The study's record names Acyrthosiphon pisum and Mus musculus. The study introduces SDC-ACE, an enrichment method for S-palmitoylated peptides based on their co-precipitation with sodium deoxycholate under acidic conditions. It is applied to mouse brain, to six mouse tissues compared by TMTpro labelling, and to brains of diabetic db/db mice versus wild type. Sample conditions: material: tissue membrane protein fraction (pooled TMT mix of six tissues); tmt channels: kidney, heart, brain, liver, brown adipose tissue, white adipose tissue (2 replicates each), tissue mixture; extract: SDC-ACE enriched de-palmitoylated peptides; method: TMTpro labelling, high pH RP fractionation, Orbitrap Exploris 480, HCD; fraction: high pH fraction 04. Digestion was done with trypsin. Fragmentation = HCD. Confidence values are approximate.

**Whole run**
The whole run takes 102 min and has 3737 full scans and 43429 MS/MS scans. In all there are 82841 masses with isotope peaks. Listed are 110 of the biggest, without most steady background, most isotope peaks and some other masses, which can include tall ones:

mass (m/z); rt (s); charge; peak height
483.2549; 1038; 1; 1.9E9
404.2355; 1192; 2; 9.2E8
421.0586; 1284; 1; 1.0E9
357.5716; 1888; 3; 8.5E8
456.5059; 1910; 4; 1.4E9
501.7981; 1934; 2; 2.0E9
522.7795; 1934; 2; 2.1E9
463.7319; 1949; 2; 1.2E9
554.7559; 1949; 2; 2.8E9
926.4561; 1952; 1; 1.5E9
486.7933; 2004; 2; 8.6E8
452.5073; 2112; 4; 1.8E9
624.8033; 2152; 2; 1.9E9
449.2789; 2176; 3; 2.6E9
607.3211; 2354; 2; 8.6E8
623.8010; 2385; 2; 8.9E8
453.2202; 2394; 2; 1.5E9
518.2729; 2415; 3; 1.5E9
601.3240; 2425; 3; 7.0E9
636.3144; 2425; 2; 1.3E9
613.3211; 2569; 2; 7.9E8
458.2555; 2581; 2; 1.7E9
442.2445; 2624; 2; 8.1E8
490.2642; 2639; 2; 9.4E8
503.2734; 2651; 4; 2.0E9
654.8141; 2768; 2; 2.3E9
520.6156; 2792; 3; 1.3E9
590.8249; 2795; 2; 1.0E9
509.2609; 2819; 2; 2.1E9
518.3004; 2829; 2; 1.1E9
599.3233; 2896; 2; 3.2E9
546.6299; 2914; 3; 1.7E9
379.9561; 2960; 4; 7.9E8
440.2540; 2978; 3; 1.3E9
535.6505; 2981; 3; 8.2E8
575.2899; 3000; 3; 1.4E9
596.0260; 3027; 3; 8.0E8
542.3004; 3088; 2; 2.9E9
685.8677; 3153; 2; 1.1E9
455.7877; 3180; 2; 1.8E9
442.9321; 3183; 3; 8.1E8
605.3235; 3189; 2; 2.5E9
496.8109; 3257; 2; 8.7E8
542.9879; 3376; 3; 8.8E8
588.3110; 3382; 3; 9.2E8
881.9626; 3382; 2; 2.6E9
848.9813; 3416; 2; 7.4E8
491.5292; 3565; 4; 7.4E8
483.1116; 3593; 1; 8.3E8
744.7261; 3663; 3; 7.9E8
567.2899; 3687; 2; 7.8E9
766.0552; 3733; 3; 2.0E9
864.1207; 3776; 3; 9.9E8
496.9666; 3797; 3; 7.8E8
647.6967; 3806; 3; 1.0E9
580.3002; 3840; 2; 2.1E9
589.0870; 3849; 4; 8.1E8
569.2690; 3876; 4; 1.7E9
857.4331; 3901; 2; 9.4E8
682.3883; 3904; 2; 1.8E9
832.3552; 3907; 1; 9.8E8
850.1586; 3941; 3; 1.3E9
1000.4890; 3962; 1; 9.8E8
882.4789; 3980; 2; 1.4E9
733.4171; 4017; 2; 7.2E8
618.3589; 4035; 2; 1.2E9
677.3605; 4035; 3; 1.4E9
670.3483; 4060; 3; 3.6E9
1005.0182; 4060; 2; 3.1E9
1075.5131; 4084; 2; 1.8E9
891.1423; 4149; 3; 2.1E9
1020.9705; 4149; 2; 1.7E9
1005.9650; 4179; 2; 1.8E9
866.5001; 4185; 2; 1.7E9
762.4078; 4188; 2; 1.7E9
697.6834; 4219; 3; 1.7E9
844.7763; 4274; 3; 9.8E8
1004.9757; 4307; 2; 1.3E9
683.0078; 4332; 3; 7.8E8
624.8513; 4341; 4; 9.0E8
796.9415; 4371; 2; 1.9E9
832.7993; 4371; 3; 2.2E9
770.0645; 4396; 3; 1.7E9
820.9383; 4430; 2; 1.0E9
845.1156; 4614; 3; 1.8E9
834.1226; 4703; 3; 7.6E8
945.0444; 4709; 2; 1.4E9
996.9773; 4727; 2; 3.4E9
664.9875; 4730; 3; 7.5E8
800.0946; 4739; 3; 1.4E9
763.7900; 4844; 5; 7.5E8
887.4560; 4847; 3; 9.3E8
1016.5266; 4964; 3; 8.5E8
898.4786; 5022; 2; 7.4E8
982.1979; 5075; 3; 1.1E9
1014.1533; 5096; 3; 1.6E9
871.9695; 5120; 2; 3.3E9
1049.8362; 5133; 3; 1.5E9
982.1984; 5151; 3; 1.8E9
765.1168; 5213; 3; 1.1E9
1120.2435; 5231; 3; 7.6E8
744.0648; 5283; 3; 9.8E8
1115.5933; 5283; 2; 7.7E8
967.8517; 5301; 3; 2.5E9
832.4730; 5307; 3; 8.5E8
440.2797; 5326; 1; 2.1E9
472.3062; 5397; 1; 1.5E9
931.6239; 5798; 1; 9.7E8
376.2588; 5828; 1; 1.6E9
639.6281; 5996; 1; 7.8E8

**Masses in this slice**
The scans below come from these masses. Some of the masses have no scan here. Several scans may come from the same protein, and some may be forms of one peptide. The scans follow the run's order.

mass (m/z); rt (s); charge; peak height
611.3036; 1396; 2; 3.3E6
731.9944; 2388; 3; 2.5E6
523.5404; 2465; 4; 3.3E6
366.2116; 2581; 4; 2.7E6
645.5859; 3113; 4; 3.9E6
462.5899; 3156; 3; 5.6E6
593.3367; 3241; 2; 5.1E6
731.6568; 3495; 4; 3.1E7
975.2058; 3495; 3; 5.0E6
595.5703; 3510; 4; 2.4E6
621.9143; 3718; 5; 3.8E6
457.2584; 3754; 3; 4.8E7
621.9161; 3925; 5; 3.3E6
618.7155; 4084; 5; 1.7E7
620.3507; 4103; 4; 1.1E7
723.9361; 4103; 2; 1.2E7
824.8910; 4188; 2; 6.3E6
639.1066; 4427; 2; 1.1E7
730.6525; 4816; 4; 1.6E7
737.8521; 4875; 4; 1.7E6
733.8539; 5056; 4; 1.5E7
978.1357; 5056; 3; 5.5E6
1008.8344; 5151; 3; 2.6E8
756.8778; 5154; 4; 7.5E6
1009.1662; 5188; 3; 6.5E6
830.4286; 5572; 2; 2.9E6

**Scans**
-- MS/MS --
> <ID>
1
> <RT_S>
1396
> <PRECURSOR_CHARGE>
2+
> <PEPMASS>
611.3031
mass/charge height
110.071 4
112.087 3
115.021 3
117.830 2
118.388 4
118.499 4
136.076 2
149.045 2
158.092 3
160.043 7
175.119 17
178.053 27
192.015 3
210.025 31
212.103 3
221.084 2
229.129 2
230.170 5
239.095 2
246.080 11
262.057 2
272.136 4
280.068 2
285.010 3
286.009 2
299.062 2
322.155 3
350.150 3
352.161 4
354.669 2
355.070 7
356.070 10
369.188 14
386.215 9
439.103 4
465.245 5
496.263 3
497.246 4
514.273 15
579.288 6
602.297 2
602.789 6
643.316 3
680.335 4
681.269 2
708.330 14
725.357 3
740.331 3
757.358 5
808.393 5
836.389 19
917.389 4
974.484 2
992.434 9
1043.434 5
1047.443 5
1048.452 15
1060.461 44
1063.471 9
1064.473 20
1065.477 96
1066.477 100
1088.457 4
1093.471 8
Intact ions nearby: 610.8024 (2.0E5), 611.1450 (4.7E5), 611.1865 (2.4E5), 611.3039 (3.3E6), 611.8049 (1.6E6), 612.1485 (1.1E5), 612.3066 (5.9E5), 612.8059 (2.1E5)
Candidates: {"[+304.2071]-C[+57.0215]NEQPNR": "99%"}
Protein: Cytoplasmic FMR1-interacting protein 1 (Cyfip1, Q7TMB8) (or a close relative)
Peak identities: Imm-R-NH3 = 112.09; y(1)-NH3 = 158.09; y(1) = 175.12; y(2)-NH3 = 272.14; y(3)-NH3 = 369.19; y(3) = 386.22; b(1) = 465.25; y(4)-H2O = 496.26; y(4)-NH3 = 497.25; y(4) = 514.27; b(2) = 579.29; precursor-H2O++ = 602.30; precursor-NH3++ = 602.79; y(5) = 643.32; a(3) = 680.34; b(3) = 708.33; y(6)-NH3 = 740.33; y(6) = 757.36; a(4) = 808.39; b(4) = 836.39

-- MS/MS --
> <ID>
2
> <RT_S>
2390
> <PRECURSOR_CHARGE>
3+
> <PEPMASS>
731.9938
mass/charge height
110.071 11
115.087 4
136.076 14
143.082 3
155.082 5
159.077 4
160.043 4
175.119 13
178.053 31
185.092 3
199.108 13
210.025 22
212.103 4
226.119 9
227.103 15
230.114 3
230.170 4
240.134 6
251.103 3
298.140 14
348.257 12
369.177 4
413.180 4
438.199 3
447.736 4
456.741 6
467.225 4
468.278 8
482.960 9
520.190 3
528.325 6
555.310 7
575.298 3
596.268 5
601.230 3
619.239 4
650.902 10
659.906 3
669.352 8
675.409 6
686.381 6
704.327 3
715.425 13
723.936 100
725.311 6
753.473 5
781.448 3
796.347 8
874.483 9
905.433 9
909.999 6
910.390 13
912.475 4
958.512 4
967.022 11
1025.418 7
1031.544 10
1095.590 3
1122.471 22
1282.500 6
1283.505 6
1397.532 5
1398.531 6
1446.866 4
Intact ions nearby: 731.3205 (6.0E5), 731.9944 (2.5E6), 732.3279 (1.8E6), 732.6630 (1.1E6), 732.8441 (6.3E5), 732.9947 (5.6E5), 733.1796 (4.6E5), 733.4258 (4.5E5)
Candidates: {"YSNK[+304.2071]DC[+57.0215]PDNAEEYER": "99%"}
Protein: Cytoplasmic FMR1-interacting protein 1 (Cyfip1, Q7TMB8)
Peak identities: Imm-Y = 136.08; y(1) = 175.12; b(2) = 251.10; b(5)-H2O++ = 447.74; b(5)++ = 456.74; y(3) = 467.23; y(4) = 596.27; y(5) = 725.31; y(6) = 796.35; y(7) = 910.39; b(5) = 912.48; y(8) = 1025.42; y(9) = 1122.47; y(10) = 1282.50; y(10) isotope = 1283.51; y(11) = 1397.53; y(11) isotope = 1398.53

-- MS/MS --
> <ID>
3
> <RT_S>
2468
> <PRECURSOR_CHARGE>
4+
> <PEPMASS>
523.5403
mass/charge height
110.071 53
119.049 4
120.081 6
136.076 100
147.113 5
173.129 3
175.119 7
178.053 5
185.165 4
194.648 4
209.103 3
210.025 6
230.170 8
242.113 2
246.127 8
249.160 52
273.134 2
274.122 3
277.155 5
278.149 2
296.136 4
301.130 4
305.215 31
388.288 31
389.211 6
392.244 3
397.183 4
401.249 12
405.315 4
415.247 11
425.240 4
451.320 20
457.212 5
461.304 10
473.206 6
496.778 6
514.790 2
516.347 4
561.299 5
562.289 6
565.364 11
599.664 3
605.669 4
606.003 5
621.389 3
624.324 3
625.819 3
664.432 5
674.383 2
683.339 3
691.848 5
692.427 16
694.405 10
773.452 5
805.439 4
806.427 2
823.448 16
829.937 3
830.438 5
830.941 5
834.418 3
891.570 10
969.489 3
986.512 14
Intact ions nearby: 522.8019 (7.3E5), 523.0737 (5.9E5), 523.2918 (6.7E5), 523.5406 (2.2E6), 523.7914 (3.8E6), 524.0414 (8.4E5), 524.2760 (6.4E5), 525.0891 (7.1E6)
Candidates: {"YIK[+304.2071]TSAHYEENK[+304.2071]": "99%"}
Protein: Cytoplasmic FMR1-interacting protein 1 (Cyfip1, Q7TMB8) (or a close relative)
Peak identities: Imm-H = 110.07; Imm-Y = 136.08; internal AH = 209.10; a(2) = 249.16; internal HY-CO = 273.13; b(2) = 277.16; internal SAH = 296.14; internal HY = 301.13; intact tag = 305.22; internal TSAH = 397.18; y(1) = 451.32; y(6)++ = 562.29; y(2) = 565.36; y(10)+++ = 605.67; y(10)+++ isotope = 606.00; internal K[+304.2071]TS = 621.39; y(9)-NH3++ = 683.34; y(9)++ = 691.85; b(3)-NH3 = 692.43; y(3) = 694.41; y(4)-H2O = 805.44; y(4)-NH3 = 806.43; y(4) = 823.45; y(5)-NH3 = 969.49; y(5) = 986.51

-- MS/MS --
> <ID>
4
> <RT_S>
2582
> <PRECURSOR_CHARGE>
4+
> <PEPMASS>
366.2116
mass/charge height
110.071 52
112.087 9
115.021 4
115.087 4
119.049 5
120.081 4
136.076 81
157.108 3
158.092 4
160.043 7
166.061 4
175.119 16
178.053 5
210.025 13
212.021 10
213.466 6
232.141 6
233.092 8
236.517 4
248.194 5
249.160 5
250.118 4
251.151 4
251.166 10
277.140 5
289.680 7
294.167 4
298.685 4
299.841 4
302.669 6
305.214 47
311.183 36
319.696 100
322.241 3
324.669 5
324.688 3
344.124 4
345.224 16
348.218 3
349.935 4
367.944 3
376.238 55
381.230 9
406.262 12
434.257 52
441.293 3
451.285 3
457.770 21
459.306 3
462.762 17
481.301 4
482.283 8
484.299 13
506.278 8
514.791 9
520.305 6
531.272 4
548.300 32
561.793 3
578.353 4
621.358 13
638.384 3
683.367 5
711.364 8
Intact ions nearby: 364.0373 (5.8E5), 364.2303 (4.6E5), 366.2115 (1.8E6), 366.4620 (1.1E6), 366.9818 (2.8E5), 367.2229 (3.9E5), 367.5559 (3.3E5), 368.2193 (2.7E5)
Candidates: {"[+304.2071]-ENYIHRIGR": "99%"}
Protein: Eukaryotic initiation factor 4A-I (Eif4a1, P60843) (or a close relative)
Peak identities: Imm-H = 110.07; Imm-R-NH3 = 112.09; Imm-Y = 136.08; y(1)-H2O = 157.11; y(1)-NH3 = 158.09; y(1) = 175.12; y(5)+++ = 213.47; y(2) = 232.14; internal IH = 251.15; y(4)++ = 251.17; internal HR = 294.17; intact tag = 305.21; y(5)-NH3++ = 311.18; y(5)++ = 319.70; y(3) = 345.22; y(6)++ = 376.24; a(1) = 406.26; b(1) = 434.26; y(7)++ = 457.77; y(4)-NH3 = 484.30; y(8)-NH3++ = 506.28; y(8)++ = 514.79; a(2) = 520.31; b(2)-NH3 = 531.27; b(2) = 548.30; y(5)-NH3 = 621.36; y(5) = 638.38; a(3) = 683.37; b(3) = 711.36

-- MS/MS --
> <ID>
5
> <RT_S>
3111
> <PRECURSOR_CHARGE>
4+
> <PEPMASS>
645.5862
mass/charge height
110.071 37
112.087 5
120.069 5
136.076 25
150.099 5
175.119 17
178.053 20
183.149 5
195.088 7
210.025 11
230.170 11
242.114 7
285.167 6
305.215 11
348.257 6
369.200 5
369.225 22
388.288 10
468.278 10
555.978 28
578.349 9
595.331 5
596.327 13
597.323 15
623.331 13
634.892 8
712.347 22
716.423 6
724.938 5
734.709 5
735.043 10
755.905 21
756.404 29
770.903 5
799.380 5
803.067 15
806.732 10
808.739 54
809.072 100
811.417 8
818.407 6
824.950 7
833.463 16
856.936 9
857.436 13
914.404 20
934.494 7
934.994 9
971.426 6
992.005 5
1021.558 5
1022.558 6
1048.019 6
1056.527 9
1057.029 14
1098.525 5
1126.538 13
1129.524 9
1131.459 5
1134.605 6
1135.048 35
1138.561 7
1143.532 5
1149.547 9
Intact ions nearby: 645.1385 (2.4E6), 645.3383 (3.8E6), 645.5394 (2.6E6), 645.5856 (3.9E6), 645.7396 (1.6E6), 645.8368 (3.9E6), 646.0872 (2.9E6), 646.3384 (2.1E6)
Candidates: {"[+304.2071]-YEDSDGC[+57.0215]YLQK[+304.2071]SRPPR": "99%"}
Protein: Cholecystokinin receptor type A (Cckar, O08786)
Peak identities: Imm-R-NH3 = 112.09; Imm-Y = 136.08; y(1) = 175.12; intact tag = 305.22; y(3) = 369.23; b(1) = 468.28; y(11)+++ = 555.98; y(7)-NH3++ = 578.35; y(5)-NH3 = 595.33; b(2) = 597.32; y(13)+++ = 623.33; y(8)-NH3++ = 634.89; b(3) = 712.35; y(9)-NH3++ = 716.42; y(9)++ = 724.94; b(4) = 799.38; y(11)-NH3++ = 824.95; y(11)++ = 833.46; b(5) = 914.40; y(13)++ = 934.49; y(13)++ isotope = 934.99; b(6) = 971.43; y(14)++ = 992.01; y(15)-NH3++ = 1048.02; y(15)++ = 1056.53; y(15)++ isotope = 1057.03; b(7) = 1131.46

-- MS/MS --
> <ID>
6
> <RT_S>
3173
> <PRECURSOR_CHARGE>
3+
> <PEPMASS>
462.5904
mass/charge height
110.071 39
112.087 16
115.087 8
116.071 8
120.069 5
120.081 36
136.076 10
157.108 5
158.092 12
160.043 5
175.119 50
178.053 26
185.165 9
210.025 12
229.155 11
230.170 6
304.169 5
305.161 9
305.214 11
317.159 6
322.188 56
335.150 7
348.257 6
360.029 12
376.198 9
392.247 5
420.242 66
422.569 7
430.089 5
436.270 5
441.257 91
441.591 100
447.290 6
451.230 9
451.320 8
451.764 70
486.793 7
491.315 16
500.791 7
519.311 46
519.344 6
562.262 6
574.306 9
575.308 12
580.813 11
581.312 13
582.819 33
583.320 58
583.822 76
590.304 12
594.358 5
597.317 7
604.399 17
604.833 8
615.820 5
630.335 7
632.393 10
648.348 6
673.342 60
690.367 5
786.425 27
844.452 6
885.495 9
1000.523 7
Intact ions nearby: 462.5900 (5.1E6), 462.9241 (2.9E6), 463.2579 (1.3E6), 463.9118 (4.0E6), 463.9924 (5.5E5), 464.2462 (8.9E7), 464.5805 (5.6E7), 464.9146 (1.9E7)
Candidates: {"[+304.2071]-DVIM[+15.9949]REFR": "99%"}
Protein: Eukaryotic initiation factor 4A-I (Eif4a1, P60843) (or a close relative)
Peak identities: Imm-R-NH3 = 112.09; Imm-F = 120.08; y(1)-H2O = 157.11; y(1)-NH3 = 158.09; y(1) = 175.12; y(4)++ = 304.17; y(2)-NH3 = 305.16; intact tag = 305.21; y(2) = 322.19; a(1) = 392.25; b(1) = 420.24; precursor-CH4SO+++ = 441.26; precursor-CH4SO+++ isotope = 441.59; y(3) = 451.23; a(2) = 491.32; b(2) = 519.31; y(4)-NH3 = 590.30; b(7)-H2O++ = 597.32; a(3) = 604.40; b(3) = 632.39; y(5)-CH4SO = 690.37

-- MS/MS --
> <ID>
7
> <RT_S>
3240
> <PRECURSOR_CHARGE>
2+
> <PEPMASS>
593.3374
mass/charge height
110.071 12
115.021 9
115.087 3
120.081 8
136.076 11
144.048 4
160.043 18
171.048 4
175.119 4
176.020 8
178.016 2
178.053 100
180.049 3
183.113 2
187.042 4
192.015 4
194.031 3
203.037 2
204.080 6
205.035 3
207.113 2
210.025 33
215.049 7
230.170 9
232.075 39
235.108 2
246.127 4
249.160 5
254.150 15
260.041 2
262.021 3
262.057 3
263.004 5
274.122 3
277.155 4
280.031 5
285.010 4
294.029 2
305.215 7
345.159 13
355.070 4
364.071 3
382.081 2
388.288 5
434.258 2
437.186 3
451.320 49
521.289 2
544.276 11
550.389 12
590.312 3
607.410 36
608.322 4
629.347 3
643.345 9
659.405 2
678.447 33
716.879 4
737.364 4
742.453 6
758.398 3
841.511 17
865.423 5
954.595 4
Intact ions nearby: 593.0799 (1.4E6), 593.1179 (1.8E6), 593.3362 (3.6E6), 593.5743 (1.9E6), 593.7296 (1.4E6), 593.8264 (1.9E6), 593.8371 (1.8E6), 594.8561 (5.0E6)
Candidates: {"AC[+57.0215]LYAGVK[+304.2071]": "99%"}
Protein: Glutamine synthetase (Glul, P15105)
Peak identities: Imm-Y = 136.08; a(2) = 204.08; b(2) = 232.08; intact tag = 305.22; b(3) = 345.16; internal C[+57.0215]LY = 437.19; y(1) = 451.32; y(2) = 550.39; y(3) = 607.41; y(4) = 678.45; y(5) = 841.51; y(6) = 954.60

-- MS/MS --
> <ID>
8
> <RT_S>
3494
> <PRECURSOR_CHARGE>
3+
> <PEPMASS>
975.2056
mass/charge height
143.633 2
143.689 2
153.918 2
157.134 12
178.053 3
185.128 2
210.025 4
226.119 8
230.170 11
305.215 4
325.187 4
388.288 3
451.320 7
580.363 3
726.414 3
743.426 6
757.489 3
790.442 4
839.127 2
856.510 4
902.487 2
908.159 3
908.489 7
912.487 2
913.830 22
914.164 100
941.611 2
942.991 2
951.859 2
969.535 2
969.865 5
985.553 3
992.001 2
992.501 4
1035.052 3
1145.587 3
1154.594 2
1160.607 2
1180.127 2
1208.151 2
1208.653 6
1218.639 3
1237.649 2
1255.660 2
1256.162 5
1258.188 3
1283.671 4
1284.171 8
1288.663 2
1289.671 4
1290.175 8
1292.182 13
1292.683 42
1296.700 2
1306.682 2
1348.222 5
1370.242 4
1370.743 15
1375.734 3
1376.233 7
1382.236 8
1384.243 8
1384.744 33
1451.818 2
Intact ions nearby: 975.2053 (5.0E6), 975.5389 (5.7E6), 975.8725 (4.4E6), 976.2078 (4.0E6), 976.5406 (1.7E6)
Candidates: {"AIPQVK[+304.2071]C[+57.0215]NEQPNRVEIYEK[+304.2071]": "90%"}
Protein: Cytoplasmic FMR1-interacting protein 1 (Cyfip1, Q7TMB8) (or a close relative)
Peak identities: a(2) = 157.13; b(2) = 185.13; intact tag = 305.22; y(1) = 451.32; y(2) = 580.36; y(9)++ = 726.41; y(3) = 743.43; y(10)++ = 790.44; y(4) = 856.51; y(17)+++ = 913.83; b(6) = 941.61; precursor-NH3+++ = 969.54; precursor-NH3+++ isotope = 969.87; y(5) = 985.55; y(13)++ = 992.00; y(13)++ isotope = 992.50; y(14)++ = 1208.15; y(14)++ isotope = 1208.65; y(17)++ = 1370.24; y(9) = 1451.82

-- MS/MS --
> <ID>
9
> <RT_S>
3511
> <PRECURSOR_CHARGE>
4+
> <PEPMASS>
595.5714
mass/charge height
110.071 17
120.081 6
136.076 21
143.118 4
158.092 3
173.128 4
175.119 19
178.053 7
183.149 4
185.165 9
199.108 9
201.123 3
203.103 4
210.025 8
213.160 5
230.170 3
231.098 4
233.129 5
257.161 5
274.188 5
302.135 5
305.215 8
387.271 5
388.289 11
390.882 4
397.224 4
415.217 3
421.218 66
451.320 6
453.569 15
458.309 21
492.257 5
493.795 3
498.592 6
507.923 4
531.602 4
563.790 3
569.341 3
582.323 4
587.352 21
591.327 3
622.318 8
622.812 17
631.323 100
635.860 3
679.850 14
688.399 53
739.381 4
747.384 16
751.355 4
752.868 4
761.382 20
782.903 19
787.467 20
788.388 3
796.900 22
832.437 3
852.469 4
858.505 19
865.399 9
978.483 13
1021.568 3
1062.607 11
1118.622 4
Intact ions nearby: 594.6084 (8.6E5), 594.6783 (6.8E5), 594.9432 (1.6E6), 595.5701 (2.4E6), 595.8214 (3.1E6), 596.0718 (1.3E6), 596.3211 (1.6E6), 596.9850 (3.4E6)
Candidates: {"[+304.2071]-RRPSANC[+57.0215]DPYAVTEAIVR": "99%"}
Protein: Glutamine synthetase (Glul, P15105)
Peak identities: Imm-Y = 136.08; y(1)-NH3 = 158.09; internal VT-CO = 173.13; y(1) = 175.12; internal IV-CO = 185.17; internal VT = 201.12; internal TE-CO = 203.10; internal IV = 213.16; internal TE = 231.10; y(2)-NH3 = 257.16; y(2) = 274.19; internal TEA = 302.14; intact tag = 305.22; y(3) = 387.27; internal TEAI = 415.22; b(8)+++ = 421.22; b(9)+++ = 453.57; y(4) = 458.31; b(6)++ = 493.80; b(10)+++ = 507.92; b(11)+++ = 531.60; y(5)-H2O = 569.34; y(5) = 587.35; b(8)-H2O++ = 622.32; b(8)-NH3++ = 622.81; b(8)++ = 631.32; b(9)++ = 679.85; y(6) = 688.40; b(10)-NH3++ = 752.87; b(10)++ = 761.38; y(7) = 787.47; b(11)-NH3++ = 788.39; b(11)++ = 796.90; y(8) = 858.51; y(9) = 1021.57; y(10) = 1118.62

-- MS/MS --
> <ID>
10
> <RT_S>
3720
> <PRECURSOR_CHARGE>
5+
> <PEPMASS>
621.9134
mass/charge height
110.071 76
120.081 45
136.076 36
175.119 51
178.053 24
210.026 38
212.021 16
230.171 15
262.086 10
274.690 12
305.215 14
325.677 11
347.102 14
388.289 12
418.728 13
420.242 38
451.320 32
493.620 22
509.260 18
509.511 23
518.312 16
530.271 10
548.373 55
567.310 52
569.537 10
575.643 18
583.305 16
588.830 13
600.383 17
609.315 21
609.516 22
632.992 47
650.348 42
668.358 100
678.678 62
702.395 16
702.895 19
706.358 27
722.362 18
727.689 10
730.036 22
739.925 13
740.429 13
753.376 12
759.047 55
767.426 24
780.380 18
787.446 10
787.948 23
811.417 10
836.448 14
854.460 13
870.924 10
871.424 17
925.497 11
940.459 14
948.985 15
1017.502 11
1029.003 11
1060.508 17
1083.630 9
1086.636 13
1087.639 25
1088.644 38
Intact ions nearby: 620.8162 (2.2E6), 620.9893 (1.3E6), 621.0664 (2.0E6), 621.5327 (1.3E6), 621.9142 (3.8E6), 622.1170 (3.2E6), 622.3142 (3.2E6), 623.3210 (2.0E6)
Candidates: {"[+304.2071]-DFTVSAM[+15.9949]HGDMDQK[+304.2071]ERDVIMR": "90%", "[+304.2071]-DFTVSAMHGDM[+15.9949]DQK[+304.2071]ERDVIMR": "5%"}
The peaks do not settle the modification site.
Protein: Eukaryotic initiation factor 4A-I (Eif4a1, P60843)
Peak identities for the first candidate: Imm-H = 110.07; Imm-F = 120.08; y(1) = 175.12; intact tag = 305.22; b(1) = 420.24; y(9)+++ = 493.62; y(4) = 518.31; b(2) = 567.31; y(11)+++ = 575.64; y(13)+++ = 632.99; b(3)-H2O = 650.35; b(3) = 668.36; y(14)+++ = 678.68; y(15)+++ = 727.69; y(9)++ = 739.93; y(9)++ isotope = 740.43; b(4) = 767.43; y(17)+++ = 780.38; b(5)-H2O = 836.45; b(5) = 854.46; b(6) = 925.50; y(13)++ = 948.99

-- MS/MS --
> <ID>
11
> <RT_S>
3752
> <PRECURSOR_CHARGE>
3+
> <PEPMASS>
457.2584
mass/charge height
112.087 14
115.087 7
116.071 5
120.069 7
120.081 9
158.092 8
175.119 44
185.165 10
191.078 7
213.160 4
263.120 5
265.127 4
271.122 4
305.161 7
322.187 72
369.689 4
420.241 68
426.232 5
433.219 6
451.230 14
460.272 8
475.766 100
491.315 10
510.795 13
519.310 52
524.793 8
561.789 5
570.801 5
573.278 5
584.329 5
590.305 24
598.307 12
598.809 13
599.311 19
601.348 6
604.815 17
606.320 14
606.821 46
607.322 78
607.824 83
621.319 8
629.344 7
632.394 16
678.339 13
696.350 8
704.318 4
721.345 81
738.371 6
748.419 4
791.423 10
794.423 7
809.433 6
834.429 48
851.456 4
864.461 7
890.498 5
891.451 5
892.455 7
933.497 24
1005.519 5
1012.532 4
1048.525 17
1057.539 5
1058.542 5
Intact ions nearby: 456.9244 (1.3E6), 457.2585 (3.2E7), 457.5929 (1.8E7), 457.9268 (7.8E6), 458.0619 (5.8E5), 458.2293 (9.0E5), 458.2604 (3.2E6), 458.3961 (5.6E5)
Compared with scan 6, this peptide measures about 16.00 Da lighter. Shared peaks include that scan's b(1), b(2), b(3), y(1), y(2) and y(3).
Candidates: {"[+304.2071]-DVIMREFR": "99%"}
Protein: Eukaryotic initiation factor 4A-I (Eif4a1, P60843) (or a close relative)
Peak identities: Imm-R-NH3 = 112.09; Imm-F = 120.08; y(1)-NH3 = 158.09; y(1) = 175.12; internal VI-CO = 185.17; internal VI = 213.16; y(2)-NH3 = 305.16; y(2) = 322.19; y(5)++ = 369.69; b(1) = 420.24; y(6)++ = 426.23; y(3)-H2O = 433.22; y(3) = 451.23; b(5)++ = 460.27; y(7)++ = 475.77; a(2) = 491.32; b(2) = 519.31; b(6)++ = 524.79; y(4)-NH3 = 590.31; b(3) = 632.39; y(5)-NH3 = 721.35; y(5) = 738.37; y(6)-NH3 = 834.43; y(6) = 851.46; y(7)-NH3 = 933.50

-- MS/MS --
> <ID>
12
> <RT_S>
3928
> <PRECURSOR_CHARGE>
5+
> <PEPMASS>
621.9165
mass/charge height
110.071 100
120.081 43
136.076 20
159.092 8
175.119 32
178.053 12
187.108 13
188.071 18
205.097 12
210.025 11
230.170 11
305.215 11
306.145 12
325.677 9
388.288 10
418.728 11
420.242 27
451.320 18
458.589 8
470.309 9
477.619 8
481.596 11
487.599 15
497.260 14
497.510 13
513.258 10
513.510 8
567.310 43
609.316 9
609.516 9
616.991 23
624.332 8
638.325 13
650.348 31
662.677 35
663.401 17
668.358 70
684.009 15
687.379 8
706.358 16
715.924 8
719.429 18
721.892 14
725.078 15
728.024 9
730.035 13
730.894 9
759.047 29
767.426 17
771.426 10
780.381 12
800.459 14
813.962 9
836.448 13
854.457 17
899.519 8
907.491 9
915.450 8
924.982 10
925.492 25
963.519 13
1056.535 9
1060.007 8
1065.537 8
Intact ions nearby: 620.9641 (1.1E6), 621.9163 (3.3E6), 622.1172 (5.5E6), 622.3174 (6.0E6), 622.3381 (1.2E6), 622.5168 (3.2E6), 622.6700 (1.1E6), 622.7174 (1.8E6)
Same precursor as scan 10, but 3 min later. A modification may sit on another residue here, which would move the fragments between the two sites. The peaks in common include that scan's b(1), b(2), b(3), b(4), b(5), b(6), y(1) and y(17)+++.
Candidates: {"[+304.2071]-DFTVSAMHGDMDQK[+304.2071]ERDVIM[+15.9949]R": "50%", "[+304.2071]-DFTVSAMHGDM[+15.9949]DQK[+304.2071]ERDVIMR": "35%", "other": "15%"}
The peaks do not settle the modification site.
Protein: Eukaryotic initiation factor 4A-I (Eif4a1, P60843)
Peak identities for the first candidate: Imm-H = 110.07; Imm-F = 120.08; y(1) = 175.12; internal VS = 187.11; intact tag = 305.22; b(1) = 420.24; y(4)-CH4SO = 470.31; b(2) = 567.31; y(13)+++ = 638.33; b(3)-H2O = 650.35; b(3) = 668.36; y(14)+++ = 684.01; b(4) = 767.43; y(17)+++ = 780.38; b(5)-H2O = 836.45; b(5) = 854.46; b(6)-H2O = 907.49; b(6) = 925.49; b(7) = 1056.54

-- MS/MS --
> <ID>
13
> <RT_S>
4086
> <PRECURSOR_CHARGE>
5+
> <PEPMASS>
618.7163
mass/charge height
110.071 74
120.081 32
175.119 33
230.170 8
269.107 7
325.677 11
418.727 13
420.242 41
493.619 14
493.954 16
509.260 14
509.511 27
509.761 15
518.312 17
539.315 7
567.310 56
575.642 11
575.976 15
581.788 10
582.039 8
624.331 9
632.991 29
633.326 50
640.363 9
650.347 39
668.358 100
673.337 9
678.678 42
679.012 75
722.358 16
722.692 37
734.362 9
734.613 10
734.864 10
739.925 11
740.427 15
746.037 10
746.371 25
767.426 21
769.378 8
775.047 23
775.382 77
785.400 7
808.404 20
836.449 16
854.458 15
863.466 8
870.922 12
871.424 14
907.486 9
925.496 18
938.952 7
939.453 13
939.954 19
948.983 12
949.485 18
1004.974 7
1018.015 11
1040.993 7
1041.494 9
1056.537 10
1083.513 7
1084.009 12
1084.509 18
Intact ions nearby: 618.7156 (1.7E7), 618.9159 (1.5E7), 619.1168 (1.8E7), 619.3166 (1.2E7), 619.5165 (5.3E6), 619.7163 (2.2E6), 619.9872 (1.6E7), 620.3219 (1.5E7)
Against scan 10, this peptide measures about 15.99 Da lighter. Recurring here: that scan's y(1), y(4), y(9)++, y(9)+++, y(11)+++, y(13)++, y(13)+++ and y(14)+++. Moved by the same mass, divided by the ion's charge: that scan's y(15)+++ to 722.36, y(17)+++ to 775.05.
Candidates: {"[+304.2071]-DFTVSAMHGDMDQK[+304.2071]ERDVIMR": "99%"}
Protein: Eukaryotic initiation factor 4A-I (Eif4a1, P60843)
Peak identities: Imm-H = 110.07; Imm-F = 120.08; y(1) = 175.12; internal MH = 269.11; b(1) = 420.24; y(9)+++ = 493.62; y(9)+++ isotope = 493.95; y(4) = 518.31; a(2) = 539.32; b(2) = 567.31; y(11)+++ = 575.64; y(11)+++ isotope = 575.98; y(13)+++ = 632.99; y(13)+++ isotope = 633.33; a(3) = 640.36; b(3)-H2O = 650.35; b(3) = 668.36; y(14)+++ = 678.68; y(14)+++ isotope = 679.01; y(15)+++ = 722.36; y(15)+++ isotope = 722.69; y(9)++ = 739.93; y(9)++ isotope = 740.43; y(16)+++ = 746.04; y(16)+++ isotope = 746.37; b(4) = 767.43; y(17)+++ = 775.05; b(5)-H2O = 836.45; b(5) = 854.46; b(6)-H2O = 907.49; b(6) = 925.50; y(13)++ = 948.98; y(13)++ isotope = 949.49; b(7) = 1056.54

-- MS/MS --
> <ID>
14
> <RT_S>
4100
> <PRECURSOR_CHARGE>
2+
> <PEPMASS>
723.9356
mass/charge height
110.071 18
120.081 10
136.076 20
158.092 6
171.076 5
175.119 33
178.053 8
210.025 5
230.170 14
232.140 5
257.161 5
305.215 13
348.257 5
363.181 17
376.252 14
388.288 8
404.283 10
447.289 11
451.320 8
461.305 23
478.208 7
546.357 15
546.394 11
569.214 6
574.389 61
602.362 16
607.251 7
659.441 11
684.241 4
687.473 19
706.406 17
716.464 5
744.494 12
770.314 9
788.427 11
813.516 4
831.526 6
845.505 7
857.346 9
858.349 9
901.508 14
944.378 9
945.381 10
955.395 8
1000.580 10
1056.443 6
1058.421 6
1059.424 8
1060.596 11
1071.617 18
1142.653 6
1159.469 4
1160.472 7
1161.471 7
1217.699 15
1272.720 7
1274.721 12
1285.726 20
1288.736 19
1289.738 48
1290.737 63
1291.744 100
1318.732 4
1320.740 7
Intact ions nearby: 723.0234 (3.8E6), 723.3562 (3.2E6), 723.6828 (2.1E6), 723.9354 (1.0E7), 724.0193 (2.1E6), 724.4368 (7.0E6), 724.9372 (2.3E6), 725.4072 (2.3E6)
Candidates: {"[+304.2071]-AAVLGESAGLVR": "99%"}
Protein: Inter-alpha-trypsin inhibitor heavy chain H1 (Itih1, Q61702)
Peak identities: y(1)-NH3 = 158.09; y(1) = 175.12; y(2)-NH3 = 257.16; intact tag = 305.22; a(1) = 348.26; b(1) = 376.25; b(2) = 447.29; b(3) = 546.36; y(6) = 602.36; b(4) = 659.44; b(5) = 716.46; y(8) = 788.43; b(6) = 845.51; y(9) = 901.51; y(10) = 1000.58; b(9) = 1060.60; y(11) = 1071.62

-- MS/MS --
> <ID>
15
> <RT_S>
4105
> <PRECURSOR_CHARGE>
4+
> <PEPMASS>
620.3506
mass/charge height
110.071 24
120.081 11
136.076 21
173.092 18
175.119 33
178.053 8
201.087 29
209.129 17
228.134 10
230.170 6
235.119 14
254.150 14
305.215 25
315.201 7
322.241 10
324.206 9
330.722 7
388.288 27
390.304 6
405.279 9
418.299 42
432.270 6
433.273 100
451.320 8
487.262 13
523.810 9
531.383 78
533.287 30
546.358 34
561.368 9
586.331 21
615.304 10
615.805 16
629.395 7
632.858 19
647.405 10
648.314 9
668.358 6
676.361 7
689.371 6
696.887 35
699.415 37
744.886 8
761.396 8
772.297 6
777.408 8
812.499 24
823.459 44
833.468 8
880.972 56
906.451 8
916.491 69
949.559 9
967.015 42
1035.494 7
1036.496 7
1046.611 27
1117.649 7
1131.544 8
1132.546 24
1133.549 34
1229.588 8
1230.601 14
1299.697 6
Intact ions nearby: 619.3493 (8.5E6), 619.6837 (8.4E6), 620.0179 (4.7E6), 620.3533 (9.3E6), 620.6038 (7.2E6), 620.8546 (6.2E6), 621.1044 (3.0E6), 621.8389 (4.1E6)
Candidates: {"AEVQK[+304.2071]LQMEAPHIIVGTPGR": "99%"}
Protein: Eukaryotic initiation factor 4A-I (Eif4a1, P60843)
Peak identities: Imm-H = 110.07; a(2) = 173.09; y(1) = 175.12; b(2) = 201.09; intact tag = 305.22; y(5) = 487.26; y(10)++ = 523.81; y(6) = 586.33; y(13)++ = 689.37; y(7) = 699.42; y(14)-NH3++ = 744.89; y(8) = 812.50; y(9) = 949.56; y(10) = 1046.61; y(11) = 1117.65

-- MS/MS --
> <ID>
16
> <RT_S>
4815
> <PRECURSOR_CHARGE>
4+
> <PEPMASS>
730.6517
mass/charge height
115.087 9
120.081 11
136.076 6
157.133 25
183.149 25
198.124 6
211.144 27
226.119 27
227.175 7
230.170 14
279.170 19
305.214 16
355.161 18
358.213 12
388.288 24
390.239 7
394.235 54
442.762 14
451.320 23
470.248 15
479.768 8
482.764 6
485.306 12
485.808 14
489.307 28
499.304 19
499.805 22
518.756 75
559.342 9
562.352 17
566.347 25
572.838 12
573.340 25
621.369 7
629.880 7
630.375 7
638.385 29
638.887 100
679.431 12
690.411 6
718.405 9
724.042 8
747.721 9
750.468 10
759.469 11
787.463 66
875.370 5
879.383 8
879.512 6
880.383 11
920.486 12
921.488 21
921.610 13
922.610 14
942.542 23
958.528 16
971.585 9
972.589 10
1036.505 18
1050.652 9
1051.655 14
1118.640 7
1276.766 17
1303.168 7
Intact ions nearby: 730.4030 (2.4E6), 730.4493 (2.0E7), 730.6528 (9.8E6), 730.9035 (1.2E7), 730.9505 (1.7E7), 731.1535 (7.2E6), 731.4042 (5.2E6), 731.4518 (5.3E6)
Candidates: {"[+304.2071]-AMREEN[+0.9840]GLK[+304.2071]C[+57.0215]IEEAIDK[+304.2071]": "85%", "other": "15%"}
Protein: Glutamine synthetase (Glul, P15105)
Peak identities: intact tag = 305.21; y(1) = 451.32; b(6)++ = 518.76; y(2) = 566.35; y(3) = 679.43; b(13)+++ = 724.04; b(14)+++ = 747.72; y(4) = 750.47; y(5) = 879.51; y(11)++ = 942.54; b(6) = 1036.51

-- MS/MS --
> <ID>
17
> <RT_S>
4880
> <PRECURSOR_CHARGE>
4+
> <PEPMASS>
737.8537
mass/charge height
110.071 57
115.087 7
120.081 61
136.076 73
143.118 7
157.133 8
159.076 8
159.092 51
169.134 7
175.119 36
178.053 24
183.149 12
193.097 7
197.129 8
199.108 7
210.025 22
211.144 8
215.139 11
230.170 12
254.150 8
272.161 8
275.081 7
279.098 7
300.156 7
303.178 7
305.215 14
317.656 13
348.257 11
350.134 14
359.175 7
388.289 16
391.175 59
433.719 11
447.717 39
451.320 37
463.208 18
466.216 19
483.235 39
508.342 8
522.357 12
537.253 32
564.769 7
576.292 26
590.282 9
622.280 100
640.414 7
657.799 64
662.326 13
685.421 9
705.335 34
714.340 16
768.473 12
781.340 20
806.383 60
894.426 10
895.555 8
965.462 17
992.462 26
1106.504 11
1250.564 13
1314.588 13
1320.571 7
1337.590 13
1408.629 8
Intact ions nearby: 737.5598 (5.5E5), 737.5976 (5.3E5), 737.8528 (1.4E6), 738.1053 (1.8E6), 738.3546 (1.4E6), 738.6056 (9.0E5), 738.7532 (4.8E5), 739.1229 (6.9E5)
Candidates: {"RGHDAPM[+15.9949]IAYDALLASGSNWTELC[+57.0215]QR": "98%"}
Protein: Inactive ADP-ribosyltransferase ARH2 (Adprhl1, Q8BGK2)
Peak identities: Imm-H = 110.07; Imm-Y = 136.08; internal AS = 159.08; Imm-W = 159.09; y(1) = 175.12; internal LAS-H2O = 254.15; internal LAS = 272.16; internal YD = 279.10; internal DAL = 300.16; y(2) = 303.18; b(6)++ = 317.66; internal AYD = 350.13; b(7)++ = 391.18; b(8)++ = 447.72; y(3) = 463.21; b(4) = 466.22; b(9)++ = 483.24; b(5) = 537.25; b(10)++ = 564.77; y(4) = 576.29; b(11)++ = 622.28; b(12)++ = 657.80; y(5) = 705.34; b(13)++ = 714.34; b(7) = 781.34; y(6) = 806.38; b(8) = 894.43; b(9) = 965.46; y(7) = 992.46; y(8) = 1106.50; y(10) = 1250.56; b(12) = 1314.59; y(11)-NH3 = 1320.57; y(11) = 1337.59; y(12) = 1408.63

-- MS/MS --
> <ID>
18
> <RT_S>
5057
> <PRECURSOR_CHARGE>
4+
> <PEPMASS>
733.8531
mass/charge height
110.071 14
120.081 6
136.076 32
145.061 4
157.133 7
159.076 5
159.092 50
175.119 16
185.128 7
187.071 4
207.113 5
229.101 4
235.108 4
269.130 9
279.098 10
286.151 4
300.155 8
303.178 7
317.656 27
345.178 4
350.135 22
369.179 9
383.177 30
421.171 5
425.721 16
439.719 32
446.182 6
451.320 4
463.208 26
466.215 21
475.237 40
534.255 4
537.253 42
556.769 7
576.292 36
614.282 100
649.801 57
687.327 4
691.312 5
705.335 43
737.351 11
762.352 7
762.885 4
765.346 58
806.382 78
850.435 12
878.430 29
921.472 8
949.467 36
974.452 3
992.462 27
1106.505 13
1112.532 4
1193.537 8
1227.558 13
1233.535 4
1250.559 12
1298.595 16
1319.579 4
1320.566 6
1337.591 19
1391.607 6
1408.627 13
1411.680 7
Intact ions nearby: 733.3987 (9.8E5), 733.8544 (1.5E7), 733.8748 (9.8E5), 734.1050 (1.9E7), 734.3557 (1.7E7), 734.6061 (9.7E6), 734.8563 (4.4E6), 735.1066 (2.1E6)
Relative to scan 17, this peptide measures about 16.00 Da lighter. The peaks in common include scan 17's y(4), y(5), y(6), y(7), y(8), y(10), y(11) and y(12). Shifted by that mass, divided by the ion's charge: that scan's b(7) to 765.35, b(7)++ to 383.18, b(8) to 878.43, b(8)++ to 439.72, b(9) to 949.47.
Candidates: {"RGHDAPMIAYDALLASGSNWTELC[+57.0215]QR": "99%"}
Protein: Inactive ADP-ribosyltransferase ARH2 (Adprhl1, Q8BGK2)
Peak identities: Imm-H = 110.07; Imm-Y = 136.08; internal SG = 145.06; internal IA-CO = 157.13; internal AS = 159.08; Imm-W = 159.09; y(1) = 175.12; internal IA = 185.13; internal DA = 187.07; internal AY-CO = 207.11; internal PM = 229.10; internal AY = 235.11; b(5)++ = 269.13; internal YD = 279.10; y(2)-NH3 = 286.15; internal DAL = 300.16; y(2) = 303.18; b(6)++ = 317.66; internal AYD = 350.14; b(7)++ = 383.18; internal AYDA = 421.17; b(8)++ = 439.72; y(3)-NH3 = 446.18; y(3) = 463.21; b(4) = 466.22; b(9)++ = 475.24; b(5) = 537.25; b(10)++ = 556.77; y(4) = 576.29; b(11)++ = 614.28; b(12)++ = 649.80; y(5)-H2O = 687.33; internal PMIAYD = 691.31; y(5) = 705.34; a(7) = 737.35; b(14)++ = 762.89; b(7) = 765.35; y(6) = 806.38; a(8) = 850.44; b(8) = 878.43; a(9) = 921.47; b(9) = 949.47; y(7)-H2O = 974.45; y(7) = 992.46; y(8) = 1106.51; b(10) = 1112.53; y(9) = 1193.54; b(11) = 1227.56; y(10)-NH3 = 1233.54; y(10) = 1250.56; b(12) = 1298.60; y(11)-H2O = 1319.58; y(11)-NH3 = 1320.57; y(11) = 1337.59; y(12)-NH3 = 1391.61; y(12) = 1408.63; b(13) = 1411.68

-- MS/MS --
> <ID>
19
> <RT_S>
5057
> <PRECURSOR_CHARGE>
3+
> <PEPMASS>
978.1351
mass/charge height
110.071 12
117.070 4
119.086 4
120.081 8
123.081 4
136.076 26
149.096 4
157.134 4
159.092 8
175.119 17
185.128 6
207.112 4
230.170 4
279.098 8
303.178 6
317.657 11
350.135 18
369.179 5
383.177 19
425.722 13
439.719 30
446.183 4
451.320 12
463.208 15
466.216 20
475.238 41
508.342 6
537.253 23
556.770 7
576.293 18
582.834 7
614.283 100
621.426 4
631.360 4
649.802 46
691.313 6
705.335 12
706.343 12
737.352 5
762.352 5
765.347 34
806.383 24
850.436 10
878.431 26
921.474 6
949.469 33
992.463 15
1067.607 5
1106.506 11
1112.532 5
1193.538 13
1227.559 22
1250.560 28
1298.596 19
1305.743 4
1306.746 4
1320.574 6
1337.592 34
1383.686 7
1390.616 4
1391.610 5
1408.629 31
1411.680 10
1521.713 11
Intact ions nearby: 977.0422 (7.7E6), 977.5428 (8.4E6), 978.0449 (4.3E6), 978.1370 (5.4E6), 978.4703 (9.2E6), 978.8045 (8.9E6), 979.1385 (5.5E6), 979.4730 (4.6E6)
Same neutral mass as scan 18, in a different charge state and at about the same time. The peaks in common include that scan's y(5), y(6), y(7), y(8), y(9), y(10), y(11) and y(12).
Candidates: {"RGHDAPMIAYDALLASGSNWTELC[+57.0215]QR": "99%"}
Protein: Inactive ADP-ribosyltransferase ARH2 (Adprhl1, Q8BGK2)
Peak identities: Imm-H = 110.07; Imm-Y = 136.08; internal IA-CO = 157.13; Imm-W = 159.09; y(1) = 175.12; internal IA = 185.13; internal YD = 279.10; y(2) = 303.18; b(6)++ = 317.66; internal AYD = 350.14; b(7)++ = 383.18; b(8)++ = 439.72; y(3)-NH3 = 446.18; y(3) = 463.21; b(4) = 466.22; b(9)++ = 475.24; b(5) = 537.25; b(10)++ = 556.77; y(4) = 576.29; b(11)++ = 614.28; b(12)++ = 649.80; internal PMIAYD = 691.31; y(5) = 705.34; b(13)++ = 706.34; a(7) = 737.35; b(7) = 765.35; y(6) = 806.38; a(8) = 850.44; b(8) = 878.43; a(9) = 921.47; b(9) = 949.47; y(7) = 992.46; y(8) = 1106.51; b(10) = 1112.53; y(9) = 1193.54; b(11) = 1227.56; y(10) = 1250.56; b(12) = 1298.60; y(11)-NH3 = 1320.57; y(11) = 1337.59; a(13) = 1383.69; y(12)-H2O = 1390.62; y(12)-NH3 = 1391.61; y(12) = 1408.63; b(13) = 1411.68; y(13) = 1521.71

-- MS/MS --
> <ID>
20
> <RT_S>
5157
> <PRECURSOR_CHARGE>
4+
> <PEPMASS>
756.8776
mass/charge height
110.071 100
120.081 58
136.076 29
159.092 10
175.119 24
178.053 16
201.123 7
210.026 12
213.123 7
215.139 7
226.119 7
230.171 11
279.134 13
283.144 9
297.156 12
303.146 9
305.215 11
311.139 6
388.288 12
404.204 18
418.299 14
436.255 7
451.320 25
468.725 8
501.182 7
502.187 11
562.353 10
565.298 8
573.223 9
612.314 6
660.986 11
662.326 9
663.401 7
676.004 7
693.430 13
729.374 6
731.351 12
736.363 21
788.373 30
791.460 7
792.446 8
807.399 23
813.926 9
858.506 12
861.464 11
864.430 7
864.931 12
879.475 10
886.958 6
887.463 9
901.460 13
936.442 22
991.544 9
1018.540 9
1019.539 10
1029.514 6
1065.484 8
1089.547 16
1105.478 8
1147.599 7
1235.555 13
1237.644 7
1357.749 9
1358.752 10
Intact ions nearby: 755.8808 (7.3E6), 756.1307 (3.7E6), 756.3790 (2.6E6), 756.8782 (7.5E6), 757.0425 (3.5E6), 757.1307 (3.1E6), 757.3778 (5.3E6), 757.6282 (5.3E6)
Candidates: {"[+304.2071]-ITGTNAEVM[+15.9949]PAQWEFQIGPC[+57.0215]EGIR": "90%"}
Protein: Glutamine synthetase (Glul, P15105)
Peak identities: Imm-F = 120.08; Imm-W = 159.09; y(1) = 175.12; internal PAQ = 297.16; intact tag = 305.22; b(1) = 418.30; y(6) = 731.35; y(7) = 788.37; b(5) = 791.46; y(8) = 901.46; b(7) = 991.54; y(9) = 1029.51; b(9) = 1237.64

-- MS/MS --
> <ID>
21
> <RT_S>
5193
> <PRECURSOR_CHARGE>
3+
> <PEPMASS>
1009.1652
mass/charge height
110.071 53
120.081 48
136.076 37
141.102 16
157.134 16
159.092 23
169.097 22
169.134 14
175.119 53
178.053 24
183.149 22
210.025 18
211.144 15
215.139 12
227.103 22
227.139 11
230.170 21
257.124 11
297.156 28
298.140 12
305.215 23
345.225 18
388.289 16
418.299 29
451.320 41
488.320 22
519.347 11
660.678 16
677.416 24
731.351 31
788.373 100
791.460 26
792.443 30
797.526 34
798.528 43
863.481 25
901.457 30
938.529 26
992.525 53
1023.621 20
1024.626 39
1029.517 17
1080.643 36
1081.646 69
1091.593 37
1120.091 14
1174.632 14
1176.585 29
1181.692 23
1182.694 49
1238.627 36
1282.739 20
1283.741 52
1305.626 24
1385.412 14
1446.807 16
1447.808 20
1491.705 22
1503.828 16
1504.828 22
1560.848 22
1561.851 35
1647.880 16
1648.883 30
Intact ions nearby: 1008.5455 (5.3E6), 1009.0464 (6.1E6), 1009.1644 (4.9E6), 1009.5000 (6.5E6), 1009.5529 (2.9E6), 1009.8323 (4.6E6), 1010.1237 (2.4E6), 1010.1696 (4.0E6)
Relative to scan 20, this peptide measures about 0.99 Da heavier. The peaks in common include scan 20's b(1), y(1), y(6), y(7), y(8) and y(9). Shifted by that mass: that scan's b(5) to 792.44, b(7) to 992.53, b(9) to 1238.63.
Candidates: {"[+304.2071]-ITGTN[+0.9840]AEVM[+15.9949]PAQWEFQIGPC[+57.0215]EGIR": "95%"}
Protein: Glutamine synthetase (Glul, P15105)
Peak identities: Imm-F = 120.08; Imm-W = 159.09; y(1) = 175.12; internal PAQ = 297.16; intact tag = 305.22; y(3) = 345.23; b(1) = 418.30; b(2) = 519.35; b(4) = 677.42; y(6) = 731.35; y(7) = 788.37; b(5) = 792.44; b(6) = 863.48; y(8) = 901.46; b(7) = 992.53; y(9) = 1029.52; b(8) = 1091.59; b(9)-CH4SO = 1174.63; y(10) = 1176.59; b(9) = 1238.63; y(11) = 1305.63; y(12) = 1491.71

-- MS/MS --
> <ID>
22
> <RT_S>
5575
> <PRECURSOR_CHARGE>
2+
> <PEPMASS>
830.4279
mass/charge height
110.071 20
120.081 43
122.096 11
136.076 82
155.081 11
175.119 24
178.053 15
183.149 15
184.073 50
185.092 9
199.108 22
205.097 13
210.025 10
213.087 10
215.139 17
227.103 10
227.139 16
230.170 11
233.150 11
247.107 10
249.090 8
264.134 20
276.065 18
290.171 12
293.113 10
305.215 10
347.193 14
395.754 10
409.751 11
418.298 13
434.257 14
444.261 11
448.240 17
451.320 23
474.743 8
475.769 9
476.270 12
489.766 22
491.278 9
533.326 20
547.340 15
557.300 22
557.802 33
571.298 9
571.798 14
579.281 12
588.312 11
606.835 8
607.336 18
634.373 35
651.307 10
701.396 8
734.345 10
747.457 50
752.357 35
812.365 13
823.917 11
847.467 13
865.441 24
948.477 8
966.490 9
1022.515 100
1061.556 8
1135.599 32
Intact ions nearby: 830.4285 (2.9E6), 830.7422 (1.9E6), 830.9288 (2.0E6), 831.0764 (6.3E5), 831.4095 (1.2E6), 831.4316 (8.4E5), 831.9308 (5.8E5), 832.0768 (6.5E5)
Candidates: {"[+304.2071]-LDTLC[+57.0215]DLYETL": "99%"}
Protein: Eukaryotic initiation factor 4A-I (Eif4a1, P60843) (or a close relative)
Peak identities: Imm-Y = 136.08; y(2)-H2O = 215.14; y(2) = 233.15; intact tag = 305.22; b(1) = 418.30; b(2) = 533.33; b(3) = 634.37; b(4) = 747.46; b(6) = 1022.52; b(7) = 1135.60

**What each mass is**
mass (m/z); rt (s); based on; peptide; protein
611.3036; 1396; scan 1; [+304.2071]-C[+57.0215]NEQPNR; Cyfip1 (or a close relative)
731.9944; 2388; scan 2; YSNK[+304.2071]DC[+57.0215]PDNAEEYER; Cyfip1
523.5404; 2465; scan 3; YIK[+304.2071]TSAHYEENK[+304.2071]; Cyfip1 (or a close relative)
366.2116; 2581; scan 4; [+304.2071]-ENYIHRIGR; Eif4a1 (or a close relative)
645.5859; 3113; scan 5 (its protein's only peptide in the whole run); [+304.2071]-YEDSDGC[+57.0215]YLQK[+304.2071]SRPPR; Cckar (rests on one peptide)
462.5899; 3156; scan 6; [+304.2071]-DVIM[+15.9949]REFR; Eif4a1 (or a close relative)
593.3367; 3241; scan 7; AC[+57.0215]LYAGVK[+304.2071]; Glul
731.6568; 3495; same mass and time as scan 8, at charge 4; AIPQVK[+304.2071]C[+57.0215]NEQPNRVEIYEK[+304.2071]; Cyfip1 (or a close relative)
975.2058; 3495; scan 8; AIPQVK[+304.2071]C[+57.0215]NEQPNRVEIYEK[+304.2071]; Cyfip1 (or a close relative)
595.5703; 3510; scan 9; [+304.2071]-RRPSANC[+57.0215]DPYAVTEAIVR; Glul
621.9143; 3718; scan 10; [+304.2071]-DFTVSAM[+15.9949]HGDMDQK[+304.2071]ERDVIMR (site uncertain); Eif4a1
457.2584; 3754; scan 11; [+304.2071]-DVIMREFR; Eif4a1 (or a close relative)
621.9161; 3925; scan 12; [+304.2071]-DFTVSAMHGDMDQK[+304.2071]ERDVIM[+15.9949]R (site uncertain); Eif4a1
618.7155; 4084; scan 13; [+304.2071]-DFTVSAMHGDMDQK[+304.2071]ERDVIMR; Eif4a1
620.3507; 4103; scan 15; AEVQK[+304.2071]LQMEAPHIIVGTPGR; Eif4a1
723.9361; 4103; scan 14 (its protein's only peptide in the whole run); [+304.2071]-AAVLGESAGLVR; Itih1 (rests on one peptide)
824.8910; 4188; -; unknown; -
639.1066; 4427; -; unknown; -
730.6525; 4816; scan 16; [+304.2071]-AMREEN[+0.9840]GLK[+304.2071]C[+57.0215]IEEAIDK[+304.2071]; Glul
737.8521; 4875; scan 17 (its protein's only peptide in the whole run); RGHDAPM[+15.9949]IAYDALLASGSNWTELC[+57.0215]QR; Adprhl1 (rests on one peptide)
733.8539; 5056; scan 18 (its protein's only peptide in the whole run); RGHDAPMIAYDALLASGSNWTELC[+57.0215]QR; Adprhl1 (rests on one peptide)
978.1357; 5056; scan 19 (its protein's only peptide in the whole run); RGHDAPMIAYDALLASGSNWTELC[+57.0215]QR; Adprhl1 (rests on one peptide)
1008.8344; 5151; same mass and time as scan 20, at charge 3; [+304.2071]-ITGTNAEVM[+15.9949]PAQWEFQIGPC[+57.0215]EGIR; Glul
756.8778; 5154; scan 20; [+304.2071]-ITGTNAEVM[+15.9949]PAQWEFQIGPC[+57.0215]EGIR; Glul
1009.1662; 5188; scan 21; [+304.2071]-ITGTN[+0.9840]AEVM[+15.9949]PAQWEFQIGPC[+57.0215]EGIR; Glul
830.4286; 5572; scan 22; [+304.2071]-LDTLC[+57.0215]DLYETL; Eif4a1 (or a close relative)

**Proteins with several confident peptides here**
- Scans 1, 2, 3 and 8: 4 peptides of Cytoplasmic FMR1-interacting protein 1 (Cyfip1, Q7TMB8). These scans cover residues 92-110, 318-329 and 423-437 of its 1253 residues. 3 of the peptides could also come from a close relative.
- Scans 4, 6, 10, 11, 12, 13, 15 and 22: 5 peptides of Eukaryotic initiation factor 4A-I (Eif4a1, P60843). These scans cover residues 142-161, 260-270, 296-319 and 354-362 of its 406 residues. 3 of the peptides could also come from a close relative.
- Scans 7, 9, 16, 20 and 21: 4 peptides of Glutamine synthetase (Glul, P15105). These scans cover residues 182-213, 260-276 and 340-357 of its 373 residues.